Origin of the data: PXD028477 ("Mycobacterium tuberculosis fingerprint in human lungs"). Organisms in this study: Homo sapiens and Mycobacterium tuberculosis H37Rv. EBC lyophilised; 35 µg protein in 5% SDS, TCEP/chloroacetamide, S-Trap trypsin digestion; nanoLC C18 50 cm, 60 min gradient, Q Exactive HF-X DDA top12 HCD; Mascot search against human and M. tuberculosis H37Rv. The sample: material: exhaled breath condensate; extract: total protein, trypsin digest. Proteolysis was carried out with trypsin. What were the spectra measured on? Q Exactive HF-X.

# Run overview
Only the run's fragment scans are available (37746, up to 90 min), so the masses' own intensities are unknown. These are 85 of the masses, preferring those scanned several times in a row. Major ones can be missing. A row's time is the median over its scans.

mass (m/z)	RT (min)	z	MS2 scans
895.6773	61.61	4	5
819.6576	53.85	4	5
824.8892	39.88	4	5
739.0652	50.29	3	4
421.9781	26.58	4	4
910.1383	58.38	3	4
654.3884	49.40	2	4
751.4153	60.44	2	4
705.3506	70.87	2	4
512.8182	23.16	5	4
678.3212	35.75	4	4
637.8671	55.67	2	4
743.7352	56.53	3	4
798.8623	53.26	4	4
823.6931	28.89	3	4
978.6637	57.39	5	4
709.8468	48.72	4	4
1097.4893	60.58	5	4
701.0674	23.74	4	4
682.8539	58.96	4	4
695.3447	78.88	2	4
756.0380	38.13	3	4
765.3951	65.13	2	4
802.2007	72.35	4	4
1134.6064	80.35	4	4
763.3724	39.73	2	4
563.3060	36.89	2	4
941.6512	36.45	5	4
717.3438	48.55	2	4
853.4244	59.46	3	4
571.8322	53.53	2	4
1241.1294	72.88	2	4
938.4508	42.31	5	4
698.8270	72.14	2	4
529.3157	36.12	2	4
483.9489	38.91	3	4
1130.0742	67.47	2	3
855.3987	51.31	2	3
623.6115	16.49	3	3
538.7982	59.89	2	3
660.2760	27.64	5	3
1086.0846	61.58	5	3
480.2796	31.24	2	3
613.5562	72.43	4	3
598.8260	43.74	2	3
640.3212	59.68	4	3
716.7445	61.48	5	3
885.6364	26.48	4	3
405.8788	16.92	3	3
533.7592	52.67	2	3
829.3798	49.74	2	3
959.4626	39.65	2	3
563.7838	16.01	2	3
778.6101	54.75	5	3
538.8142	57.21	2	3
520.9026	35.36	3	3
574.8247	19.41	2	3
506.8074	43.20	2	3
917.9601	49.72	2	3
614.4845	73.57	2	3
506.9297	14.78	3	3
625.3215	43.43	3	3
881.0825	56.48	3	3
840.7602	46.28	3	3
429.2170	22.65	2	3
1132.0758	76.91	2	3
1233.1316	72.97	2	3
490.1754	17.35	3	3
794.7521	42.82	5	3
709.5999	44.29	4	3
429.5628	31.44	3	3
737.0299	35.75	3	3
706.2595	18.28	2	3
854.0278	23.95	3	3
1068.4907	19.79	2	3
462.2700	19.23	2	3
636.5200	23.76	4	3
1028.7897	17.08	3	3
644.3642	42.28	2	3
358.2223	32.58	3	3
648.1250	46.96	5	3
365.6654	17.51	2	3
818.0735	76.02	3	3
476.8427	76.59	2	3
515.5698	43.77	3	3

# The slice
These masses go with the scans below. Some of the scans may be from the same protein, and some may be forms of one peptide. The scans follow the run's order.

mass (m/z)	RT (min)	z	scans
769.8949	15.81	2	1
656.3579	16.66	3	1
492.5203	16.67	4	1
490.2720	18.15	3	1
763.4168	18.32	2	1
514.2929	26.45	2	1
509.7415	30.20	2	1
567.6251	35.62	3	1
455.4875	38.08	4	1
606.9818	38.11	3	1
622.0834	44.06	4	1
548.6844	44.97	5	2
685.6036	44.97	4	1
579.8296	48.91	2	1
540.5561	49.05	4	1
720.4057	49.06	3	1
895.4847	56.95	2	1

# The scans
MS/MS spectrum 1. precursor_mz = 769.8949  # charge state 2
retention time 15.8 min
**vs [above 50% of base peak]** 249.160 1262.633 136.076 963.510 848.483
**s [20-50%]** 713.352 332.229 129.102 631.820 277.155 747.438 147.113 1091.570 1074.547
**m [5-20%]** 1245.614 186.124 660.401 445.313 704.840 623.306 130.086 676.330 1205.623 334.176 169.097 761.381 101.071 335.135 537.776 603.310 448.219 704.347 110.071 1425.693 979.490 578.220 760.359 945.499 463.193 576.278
Peptide: IYGNQDTSSQLK[Carbamidomethyl]K (prob. 90%)
From: Inter-alpha-trypsin inhibitor heavy chain H2 (ITIH2, P19823)
Labelled peaks:
101.071	imm. Q
129.102	y1-H2O
130.086	y1-NH3
136.076	imm. Y
147.113	y1
249.160	a2
277.155	b2
332.229	y2
334.176	b3
335.135	int. YGN
445.313	y3
448.219	b4
463.193	int. YGNQ
537.776	y9-NH3 2+
576.278	b5
603.310	y10 2+
623.306	y11-NH3 2+
631.820	y11 2+
660.401	y5
704.347	y12-H2O 2+
704.840	y12-NH3 2+
713.352	y12 2+
747.438	y6
761.381	parent-NH3 2+
848.483	y7
945.499	y8-H2O
963.510	y8
1074.547	y9-NH3
1091.570	y9
1245.614	y11-NH3
1262.633	y11
1425.693	y12

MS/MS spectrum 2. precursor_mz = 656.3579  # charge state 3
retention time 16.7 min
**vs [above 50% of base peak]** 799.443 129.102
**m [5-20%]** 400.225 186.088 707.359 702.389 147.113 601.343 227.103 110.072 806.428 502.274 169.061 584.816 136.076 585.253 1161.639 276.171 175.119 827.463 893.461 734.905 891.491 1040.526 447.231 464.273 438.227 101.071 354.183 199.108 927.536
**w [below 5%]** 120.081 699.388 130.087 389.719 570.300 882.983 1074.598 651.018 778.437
Peptide: GQQK[Carbamidomethyl]AHVSFKPTVAQQR (prob. 90%)
From: Inter-alpha-trypsin inhibitor heavy chain H2 (ITIH2, P19823)
Labelled peaks:
101.071	imm. Q
110.072	imm. H
120.081	imm. F
169.061	b2-NH3
175.119	y1
186.088	b2
199.108	int. PT
276.171	int. FK
354.183	b6 2+
400.225	y7 2+
438.227	b8-H2O 2+
447.231	b8 2+
464.273	y8 2+
502.274	y4
570.300	b5
584.816	b10 2+
601.343	y5
699.388	y12 2+
702.389	y6
707.359	b6
734.905	y13 2+
778.437	a7
799.443	y7
806.428	b7
827.463	y14 2+
882.983	y15-NH3 2+
891.491	y15 2+
893.461	b8
927.536	y8
1040.526	b9
1074.598	y9
1161.639	y10

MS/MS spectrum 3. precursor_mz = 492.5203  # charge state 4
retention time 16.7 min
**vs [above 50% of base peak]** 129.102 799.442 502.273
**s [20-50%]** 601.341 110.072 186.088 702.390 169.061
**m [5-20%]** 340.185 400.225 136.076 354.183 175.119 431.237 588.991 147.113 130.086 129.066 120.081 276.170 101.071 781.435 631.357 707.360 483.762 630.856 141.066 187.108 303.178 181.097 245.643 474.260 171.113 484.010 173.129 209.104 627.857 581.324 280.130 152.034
Same neutral mass as scan 2, in a different charge state and at about the same time. Shared peaks include that scan's b6, b6 2+, y1, y4, y5, y6, y7 and y7 2+.
Peptide: GQQK[Carbamidomethyl]AHVSFKPTVAQQR (prob. 55%); else GQQKAH[Carbamidomethyl]VSFKPTVAQQR (prob. 15%)
The site of the modification is ambiguous.
From: Inter-alpha-trypsin inhibitor heavy chain H2 (ITIH2, P19823), if the peptide is right
Labelled peaks under the best match:
101.071	imm. Q
110.072	imm. H
120.081	imm. F
169.061	b2-NH3
171.113	int. VA
175.119	y1
186.088	b2
187.108	int. VS
209.104	int. AH
276.170	int. FK
303.178	y2
354.183	b6 2+
400.225	y7 2+
431.237	y3
502.273	y4
581.324	y10 2+
601.341	y5
630.856	y11 2+
631.357	y11 2+ 13C
702.390	y6
707.360	b6
781.435	y7-H2O
799.442	y7

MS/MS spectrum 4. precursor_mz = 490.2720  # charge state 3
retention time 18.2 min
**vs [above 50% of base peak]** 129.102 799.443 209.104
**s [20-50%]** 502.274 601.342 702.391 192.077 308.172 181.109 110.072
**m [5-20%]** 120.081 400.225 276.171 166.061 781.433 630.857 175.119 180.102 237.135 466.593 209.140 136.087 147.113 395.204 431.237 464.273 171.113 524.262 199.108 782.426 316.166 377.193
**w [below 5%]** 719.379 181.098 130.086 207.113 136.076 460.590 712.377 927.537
Compared with scan 2, the neutral mass is about 498.26 Da lighter. Shared peaks include that scan's y1, y4, y5, y6, y7, y7 2+, y8 and y8 2+. Moved by the same mass: that scan's b6 to 209.104 (b2 here), b7 to 308.172 (b3 here), b8 to 395.204 (b4 here).
Peptide: AHVSFKPTVAQQR (prob. 99%)
From: Inter-alpha-trypsin inhibitor heavy chain H2 (ITIH2, P19823)
Labelled peaks:
110.072	imm. H
120.081	imm. F
171.113	int. VA
175.119	y1
181.098	int. PT-H2O
181.109	a2
199.108	int. PT
209.104	b2
209.140	int. HV-CO
237.135	int. HV
276.171	int. FK
308.172	b3
377.193	b4-H2O
395.204	b4
400.225	y7 2+
431.237	y3
464.273	y8 2+
466.593	y12 3+
502.274	y4
524.262	b5-H2O
601.342	y5
630.857	y11 2+
702.391	y6
781.433	y7-H2O
799.443	y7
927.537	y8

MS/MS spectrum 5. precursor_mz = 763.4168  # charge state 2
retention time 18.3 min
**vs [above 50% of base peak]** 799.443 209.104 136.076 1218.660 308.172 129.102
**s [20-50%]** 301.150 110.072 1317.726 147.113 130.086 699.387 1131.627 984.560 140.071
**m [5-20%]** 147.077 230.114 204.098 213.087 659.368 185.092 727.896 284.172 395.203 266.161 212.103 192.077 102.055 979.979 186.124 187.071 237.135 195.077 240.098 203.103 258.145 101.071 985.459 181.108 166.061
Against scan 4, the neutral mass is about 57.02 Da heavier. The peaks in common include that scan's b2, b3, b4 and y7. Shifted by that mass, divided by the ion's charge: that scan's y8 to 984.560, y11 2+ to 659.368.
Peptide: AHVSFK[Carbamidomethyl]PTVAQQR (prob. 90%)
From: Inter-alpha-trypsin inhibitor heavy chain H2 (ITIH2, P19823)
Labelled peaks:
101.071	imm. Q
110.072	imm. H
181.108	a2
209.104	b2
237.135	int. HV
308.172	b3
395.203	b4
659.368	y11 2+
727.896	y12 2+
799.443	y7
984.560	y8
1131.627	y9
1218.660	y10
1317.726	y11

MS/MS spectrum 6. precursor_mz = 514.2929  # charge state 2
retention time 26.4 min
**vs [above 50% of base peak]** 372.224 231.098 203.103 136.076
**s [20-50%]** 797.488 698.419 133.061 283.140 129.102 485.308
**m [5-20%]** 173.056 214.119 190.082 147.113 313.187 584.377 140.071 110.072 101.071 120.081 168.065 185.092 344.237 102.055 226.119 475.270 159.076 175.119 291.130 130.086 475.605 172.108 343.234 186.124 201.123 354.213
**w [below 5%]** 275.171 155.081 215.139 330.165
Peptide: TEVNVLPGAK (prob. 99%)
From: Inter-alpha-trypsin inhibitor heavy chain H2 (ITIH2, P19823)
Labelled peaks:
102.055	imm. E
129.102	y1-H2O
130.086	y1-NH3
147.113	y1
155.081	int. PG
186.124	int. VN-CO
201.123	y2-NH3
203.103	a2
214.119	int. VN
226.119	int. PGA
231.098	b2
275.171	y3
313.187	int. VNV
330.165	b3
354.213	y4-H2O
372.224	y4
485.308	y5
584.377	y6
698.419	y7
797.488	y8

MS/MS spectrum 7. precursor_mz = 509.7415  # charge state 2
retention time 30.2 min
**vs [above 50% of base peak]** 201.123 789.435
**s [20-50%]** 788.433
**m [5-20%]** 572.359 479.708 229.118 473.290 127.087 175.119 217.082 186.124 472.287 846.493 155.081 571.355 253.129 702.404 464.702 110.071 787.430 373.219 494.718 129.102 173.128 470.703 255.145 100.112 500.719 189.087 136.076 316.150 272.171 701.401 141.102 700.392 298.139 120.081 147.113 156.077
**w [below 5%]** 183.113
Peptide: NVQFNYPH (prob. 25%)
From: Inter-alpha-trypsin inhibitor heavy chain H2 (ITIH2, P19823), if the peptide is right
Labelled peaks:
110.071	imm. H
120.081	imm. F
136.076	imm. Y
156.077	y1
186.124	a2
253.129	y2

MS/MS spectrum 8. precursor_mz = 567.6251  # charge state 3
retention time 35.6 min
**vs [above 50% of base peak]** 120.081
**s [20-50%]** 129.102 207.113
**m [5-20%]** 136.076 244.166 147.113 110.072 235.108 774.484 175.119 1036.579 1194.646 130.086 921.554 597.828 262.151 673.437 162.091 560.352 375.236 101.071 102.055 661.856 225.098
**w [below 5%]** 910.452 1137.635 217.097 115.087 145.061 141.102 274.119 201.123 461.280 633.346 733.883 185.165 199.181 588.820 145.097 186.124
Peptide: FSGSGAGTDFTLK[Carbamidomethyl]ISR (prob. 90%)
From: Probable non-functional immunoglobulin kappa variable 2D-24 (IGKV2D-24, A0A075B6R9) (or a close relative)
Labelled peaks:
120.081	imm. F
145.061	int. SG
175.119	y1
201.123	int. IS
207.113	a2
217.097	b2-H2O
235.108	b2
262.151	y2
274.119	b3-H2O
375.236	y3
461.280	y7 2+
560.352	y4
588.820	y10-H2O 2+
597.828	y10 2+
633.346	y11 2+
661.856	y12 2+
673.437	y5
733.883	y14 2+
774.484	y6
921.554	y7
1036.579	y8
1137.635	y9
1194.646	y10

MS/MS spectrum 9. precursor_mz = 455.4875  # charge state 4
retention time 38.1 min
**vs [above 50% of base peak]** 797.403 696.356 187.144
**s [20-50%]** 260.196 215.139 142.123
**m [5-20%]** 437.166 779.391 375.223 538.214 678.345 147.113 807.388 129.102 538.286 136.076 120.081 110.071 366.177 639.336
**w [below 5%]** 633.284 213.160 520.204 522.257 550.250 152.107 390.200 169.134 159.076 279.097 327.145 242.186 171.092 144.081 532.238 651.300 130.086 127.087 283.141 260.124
Peptide: none found

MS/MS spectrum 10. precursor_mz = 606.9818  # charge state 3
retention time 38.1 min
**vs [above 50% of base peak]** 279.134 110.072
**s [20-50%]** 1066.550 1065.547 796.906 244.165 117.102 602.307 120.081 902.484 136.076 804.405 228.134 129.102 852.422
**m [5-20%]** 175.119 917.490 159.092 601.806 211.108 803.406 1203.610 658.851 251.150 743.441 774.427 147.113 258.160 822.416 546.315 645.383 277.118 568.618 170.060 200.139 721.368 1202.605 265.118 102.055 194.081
Peptide: VQFELHYQEVK[Carbamidomethyl]WR (prob. 75%)
From: Inter-alpha-trypsin inhibitor heavy chain H2 (ITIH2, P19823), if the peptide is right
Labelled peaks:
102.055	imm. E
110.072	imm. H
120.081	imm. F
136.076	imm. Y
159.092	imm. W
175.119	y1
200.139	a2
211.108	b2-NH3
228.134	b2
546.315	y3
601.806	y8 2+
645.383	y4
774.427	y5
902.484	y6
1065.547	y7
1066.550	y7 13C
1202.605	y8

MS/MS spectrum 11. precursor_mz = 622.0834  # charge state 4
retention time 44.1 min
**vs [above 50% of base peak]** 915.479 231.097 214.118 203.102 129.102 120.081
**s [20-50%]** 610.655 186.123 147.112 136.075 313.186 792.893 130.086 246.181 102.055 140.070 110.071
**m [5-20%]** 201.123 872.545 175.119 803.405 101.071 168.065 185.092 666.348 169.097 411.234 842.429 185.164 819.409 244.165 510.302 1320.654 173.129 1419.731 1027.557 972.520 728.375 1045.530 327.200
Peptide: TEVNVLPGAK[Carbamidomethyl]VQFELHYQEVK (prob. 35%)
From: Inter-alpha-trypsin inhibitor heavy chain H2 (ITIH2, P19823), if the peptide is right
Labelled peaks:
101.071	imm. Q
102.055	imm. E
110.071	imm. H
120.081	imm. F
129.102	y1-H2O
130.086	y1-NH3
136.075	imm. Y
147.112	y1
186.123	int. VN-CO
203.102	a2
214.118	int. VN
231.097	b2
246.181	y2
313.186	int. VNV
327.200	int. NVL
411.234	int. PGAK[Carbamidomethyl]
510.302	int. PGAK[Carbamidomethyl]V
610.655	y15 3+
666.348	y5
803.405	y6
915.479	y15 2+
1045.530	y8
1320.654	y10
1419.731	y11

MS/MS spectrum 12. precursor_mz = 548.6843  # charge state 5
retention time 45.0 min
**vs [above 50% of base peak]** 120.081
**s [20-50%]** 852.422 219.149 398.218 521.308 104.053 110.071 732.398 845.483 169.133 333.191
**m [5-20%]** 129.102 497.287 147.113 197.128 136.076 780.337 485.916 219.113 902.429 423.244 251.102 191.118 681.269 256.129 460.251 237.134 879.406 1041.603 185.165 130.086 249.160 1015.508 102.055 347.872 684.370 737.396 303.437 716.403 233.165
Peptide: FLHVPDTFEGHFDGVPVISK[Carbamidomethyl]GQQK (prob. 40%)
From: Inter-alpha-trypsin inhibitor heavy chain H2 (ITIH2, P19823), if the peptide is right
Labelled peaks:
102.055	imm. E
110.071	imm. H
120.081	imm. F
129.102	y1-H2O
130.086	y1-NH3
147.113	y1
169.133	int. VP-CO
197.128	int. VP
233.165	a2
237.134	int. HV
347.872	y9 3+
398.218	b3
423.244	y7 2+
460.251	y4
497.287	b4
521.308	y9 2+
732.398	y6
845.483	y7
1041.603	y9

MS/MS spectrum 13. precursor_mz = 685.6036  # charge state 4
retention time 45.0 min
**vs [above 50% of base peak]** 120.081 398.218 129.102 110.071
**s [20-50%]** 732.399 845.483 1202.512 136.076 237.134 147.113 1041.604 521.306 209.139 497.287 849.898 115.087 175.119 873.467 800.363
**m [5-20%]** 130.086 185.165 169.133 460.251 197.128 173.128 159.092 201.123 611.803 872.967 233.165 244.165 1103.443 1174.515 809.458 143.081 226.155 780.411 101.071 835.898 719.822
Peptide: FLHVPDTFEGHFDGVPVISK[Carbamidomethyl]GQQK (prob. 40%)
From: Inter-alpha-trypsin inhibitor heavy chain H2 (ITIH2, P19823), if the peptide is right
Labelled peaks:
101.071	imm. Q
110.071	imm. H
120.081	imm. F
129.102	y1-H2O
130.086	y1-NH3
147.113	y1
169.133	int. VP-CO
173.128	int. IS-CO
197.128	int. VP
201.123	int. IS
209.139	int. HV-CO
233.165	a2
237.134	int. HV
398.218	b3
460.251	y4
497.287	b4
521.306	y9 2+
732.399	y6
800.363	b14 2+
845.483	y7
849.898	b15 2+
1041.604	y9

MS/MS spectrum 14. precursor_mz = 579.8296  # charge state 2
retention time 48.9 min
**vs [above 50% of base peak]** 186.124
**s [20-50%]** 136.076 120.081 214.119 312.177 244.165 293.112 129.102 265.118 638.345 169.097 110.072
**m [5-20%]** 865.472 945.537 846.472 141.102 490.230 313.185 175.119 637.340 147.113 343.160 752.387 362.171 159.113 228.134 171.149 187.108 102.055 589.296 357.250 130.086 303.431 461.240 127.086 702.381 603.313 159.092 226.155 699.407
Peptide: NVVFDVQIPK (prob. 99%)
From: Inter-alpha-trypsin inhibitor heavy chain H2 (ITIH2, P19823)
Labelled peaks:
120.081	imm. F
129.102	y1-H2O
130.086	y1-NH3
147.113	y1
186.124	a2
214.119	b2
226.155	y2-H2O
244.165	y2
313.185	b3
343.160	int. DVQ
357.250	y3
362.171	int. VFD
461.240	int. VVFD
490.230	int. FDVQ
699.407	y6
846.472	y7
945.537	y8

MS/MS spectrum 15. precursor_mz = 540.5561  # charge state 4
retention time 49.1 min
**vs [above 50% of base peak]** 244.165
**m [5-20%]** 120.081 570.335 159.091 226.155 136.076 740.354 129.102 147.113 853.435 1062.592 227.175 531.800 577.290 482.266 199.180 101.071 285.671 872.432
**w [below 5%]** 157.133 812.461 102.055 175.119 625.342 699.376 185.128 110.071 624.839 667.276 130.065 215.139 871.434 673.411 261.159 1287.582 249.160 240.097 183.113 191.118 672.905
Peptide: LAK[Carbamidomethyl]HLEVDVWVIEPQGLR (prob. 25%); else LAKH[Carbamidomethyl]LEVDVWVIEPQGLR (prob. 5%)
The site of the modification is ambiguous.
From: Inter-alpha-trypsin inhibitor heavy chain H2 (ITIH2, P19823), if the peptide is right
Labelled peaks under the best match:
101.071	imm. Q
102.055	imm. E
110.071	imm. H
157.133	a2
159.091	imm. W
175.119	y1
185.128	b2
285.671	y5 2+
482.266	b8 2+
531.800	b9 2+
570.335	y5
624.839	b10 2+
625.342	b10 2+ 13C
699.376	y6
812.461	y7
1062.592	b9

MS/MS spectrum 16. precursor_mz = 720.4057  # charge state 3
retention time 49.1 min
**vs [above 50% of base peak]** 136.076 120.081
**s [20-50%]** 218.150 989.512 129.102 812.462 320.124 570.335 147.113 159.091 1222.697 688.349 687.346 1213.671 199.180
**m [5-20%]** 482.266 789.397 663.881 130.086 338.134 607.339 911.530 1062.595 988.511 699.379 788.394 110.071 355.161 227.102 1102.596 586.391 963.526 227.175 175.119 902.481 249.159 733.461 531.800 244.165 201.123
Peptide: LAK[Carbamidomethyl]HLEVDVWVIEPQGLR (prob. 25%); else LAKH[Carbamidomethyl]LEVDVWVIEPQGLR (prob. 5%)
The site of the modification is ambiguous.
From: Inter-alpha-trypsin inhibitor heavy chain H2 (ITIH2, P19823), if the peptide is right
Labelled peaks under the best match:
110.071	imm. H
159.091	imm. W
175.119	y1
355.161	int. EPQ
482.266	b8 2+
531.800	b9 2+
570.335	y5
699.379	y6
812.462	y7
911.530	y8
963.526	b8
1062.595	b9

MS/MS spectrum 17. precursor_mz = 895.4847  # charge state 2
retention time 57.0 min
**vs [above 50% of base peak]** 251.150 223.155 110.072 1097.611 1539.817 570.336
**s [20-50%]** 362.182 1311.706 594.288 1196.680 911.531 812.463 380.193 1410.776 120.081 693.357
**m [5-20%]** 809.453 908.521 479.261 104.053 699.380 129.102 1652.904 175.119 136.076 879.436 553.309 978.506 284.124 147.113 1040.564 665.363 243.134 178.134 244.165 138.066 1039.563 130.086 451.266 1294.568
Peptide: HLEVDVWVIEPQGLR (prob. 99%)
From: Inter-alpha-trypsin inhibitor heavy chain H2 (ITIH2, P19823)
Labelled peaks:
110.072	imm. H
175.119	y1
223.155	a2
243.134	int. LE
251.150	b2
362.182	b3-H2O
380.193	b3
451.266	a4
479.261	b4
553.309	y5-NH3
570.336	y5
594.288	b5
665.363	a6
693.357	b6
699.380	y6
812.463	y7
879.436	b7
911.531	y8
978.506	b8
1097.611	y9
1196.680	y10
1311.706	y11
1410.776	y12
1539.817	y13
1652.904	y14

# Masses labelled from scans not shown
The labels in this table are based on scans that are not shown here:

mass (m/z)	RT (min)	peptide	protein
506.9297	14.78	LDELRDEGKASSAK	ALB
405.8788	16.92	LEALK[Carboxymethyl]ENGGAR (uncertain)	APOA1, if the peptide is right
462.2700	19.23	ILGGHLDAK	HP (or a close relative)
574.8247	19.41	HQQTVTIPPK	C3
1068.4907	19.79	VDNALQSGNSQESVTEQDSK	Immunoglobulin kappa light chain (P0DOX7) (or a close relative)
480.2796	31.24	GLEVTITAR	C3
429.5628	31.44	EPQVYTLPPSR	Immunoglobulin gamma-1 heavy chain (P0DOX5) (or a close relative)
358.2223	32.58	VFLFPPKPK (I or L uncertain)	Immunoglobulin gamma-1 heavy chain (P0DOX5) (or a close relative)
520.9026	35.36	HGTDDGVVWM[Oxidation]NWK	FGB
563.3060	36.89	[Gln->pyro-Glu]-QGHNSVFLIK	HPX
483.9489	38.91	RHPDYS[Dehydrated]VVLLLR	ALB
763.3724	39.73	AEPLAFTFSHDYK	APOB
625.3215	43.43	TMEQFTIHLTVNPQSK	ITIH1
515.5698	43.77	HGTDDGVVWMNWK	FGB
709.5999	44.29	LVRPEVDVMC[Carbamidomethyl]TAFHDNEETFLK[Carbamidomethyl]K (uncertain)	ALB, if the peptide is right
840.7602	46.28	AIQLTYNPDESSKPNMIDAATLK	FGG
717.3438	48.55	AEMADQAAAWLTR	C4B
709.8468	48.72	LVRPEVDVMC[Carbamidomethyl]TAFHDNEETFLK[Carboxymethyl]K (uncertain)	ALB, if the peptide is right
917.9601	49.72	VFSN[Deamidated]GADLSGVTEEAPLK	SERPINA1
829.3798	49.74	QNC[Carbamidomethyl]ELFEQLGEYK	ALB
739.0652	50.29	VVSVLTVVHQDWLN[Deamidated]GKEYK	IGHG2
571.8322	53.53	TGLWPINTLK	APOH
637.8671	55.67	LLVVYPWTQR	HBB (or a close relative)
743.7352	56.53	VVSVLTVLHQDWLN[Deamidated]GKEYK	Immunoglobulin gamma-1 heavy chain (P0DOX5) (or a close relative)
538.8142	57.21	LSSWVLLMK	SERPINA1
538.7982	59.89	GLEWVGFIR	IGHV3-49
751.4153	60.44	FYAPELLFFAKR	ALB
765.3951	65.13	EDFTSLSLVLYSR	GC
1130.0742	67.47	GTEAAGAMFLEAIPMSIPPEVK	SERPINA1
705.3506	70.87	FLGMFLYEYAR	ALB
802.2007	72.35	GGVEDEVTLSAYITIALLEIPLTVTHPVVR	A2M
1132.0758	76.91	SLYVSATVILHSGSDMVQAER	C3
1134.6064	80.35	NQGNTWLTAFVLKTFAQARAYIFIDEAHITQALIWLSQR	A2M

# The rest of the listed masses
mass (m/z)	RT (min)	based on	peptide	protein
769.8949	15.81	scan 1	IYGNQDTSSQLK[Carbamidomethyl]K	ITIH2
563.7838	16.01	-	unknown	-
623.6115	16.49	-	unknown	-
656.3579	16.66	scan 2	GQQK[Carbamidomethyl]AHVSFKPTVAQQR	ITIH2
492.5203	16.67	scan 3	GQQK[Carbamidomethyl]AHVSFKPTVAQQR (uncertain)	ITIH2, if the peptide is right
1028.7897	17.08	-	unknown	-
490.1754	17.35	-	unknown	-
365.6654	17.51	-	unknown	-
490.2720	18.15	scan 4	AHVSFKPTVAQQR	ITIH2
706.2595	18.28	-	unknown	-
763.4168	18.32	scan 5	AHVSFK[Carbamidomethyl]PTVAQQR	ITIH2
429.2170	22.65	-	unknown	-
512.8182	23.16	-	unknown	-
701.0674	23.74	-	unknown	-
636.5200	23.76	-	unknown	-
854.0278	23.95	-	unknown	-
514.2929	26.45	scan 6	TEVNVLPGAK	ITIH2
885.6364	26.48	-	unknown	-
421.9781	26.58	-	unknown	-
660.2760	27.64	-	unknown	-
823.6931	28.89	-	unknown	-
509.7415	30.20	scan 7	NVQFNYPH (only a guess)	ITIH2, if the peptide is right
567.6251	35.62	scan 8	FSGSGAGTDFTLK[Carbamidomethyl]ISR	IGKV2D-24 (or a close relative)
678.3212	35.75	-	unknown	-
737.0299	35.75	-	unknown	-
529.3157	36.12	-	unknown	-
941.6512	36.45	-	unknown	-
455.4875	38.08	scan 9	unknown	-
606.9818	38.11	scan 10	VQFELHYQEVK[Carbamidomethyl]WR (uncertain)	ITIH2, if the peptide is right
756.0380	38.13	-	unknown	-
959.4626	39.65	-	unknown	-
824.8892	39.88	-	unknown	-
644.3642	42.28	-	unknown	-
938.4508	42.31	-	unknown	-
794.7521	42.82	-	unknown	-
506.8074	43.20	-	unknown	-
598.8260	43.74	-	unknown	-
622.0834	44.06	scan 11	TEVNVLPGAK[Carbamidomethyl]VQFELHYQEVK (only a guess)	ITIH2, if the peptide is right
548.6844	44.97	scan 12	FLHVPDTFEGHFDGVPVISK[Carbamidomethyl]GQQK (only a guess)	ITIH2, if the peptide is right
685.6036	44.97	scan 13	FLHVPDTFEGHFDGVPVISK[Carbamidomethyl]GQQK (only a guess)	ITIH2, if the peptide is right
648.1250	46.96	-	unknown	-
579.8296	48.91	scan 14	NVVFDVQIPK	ITIH2
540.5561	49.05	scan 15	LAK[Carbamidomethyl]HLEVDVWVIEPQGLR (only a guess)	ITIH2, if the peptide is right
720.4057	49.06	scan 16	LAK[Carbamidomethyl]HLEVDVWVIEPQGLR (only a guess)	ITIH2, if the peptide is right
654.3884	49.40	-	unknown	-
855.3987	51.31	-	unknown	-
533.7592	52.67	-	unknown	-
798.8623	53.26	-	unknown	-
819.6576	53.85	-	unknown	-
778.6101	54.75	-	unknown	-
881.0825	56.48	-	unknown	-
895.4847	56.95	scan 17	HLEVDVWVIEPQGLR	ITIH2
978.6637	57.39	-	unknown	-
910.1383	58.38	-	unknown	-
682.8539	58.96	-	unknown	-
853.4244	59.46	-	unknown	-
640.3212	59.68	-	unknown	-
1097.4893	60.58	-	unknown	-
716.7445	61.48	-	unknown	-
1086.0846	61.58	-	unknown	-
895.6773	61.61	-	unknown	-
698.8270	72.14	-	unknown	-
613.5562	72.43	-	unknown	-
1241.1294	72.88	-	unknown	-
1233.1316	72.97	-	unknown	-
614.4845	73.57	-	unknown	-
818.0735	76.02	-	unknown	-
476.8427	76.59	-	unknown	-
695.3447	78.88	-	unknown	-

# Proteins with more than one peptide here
- Scans 1, 2, 4, 5, 6, 14 and 17: 6 peptides of Inter-alpha-trypsin inhibitor heavy chain H2 (ITIH2, P19823). These scans cover residues 103-112, 167-176, 208-222, 243-259 and 476-488 of its 946 residues. Scans 3, 7, 10, 11, 12, 13, 15 and 16 may belong here too.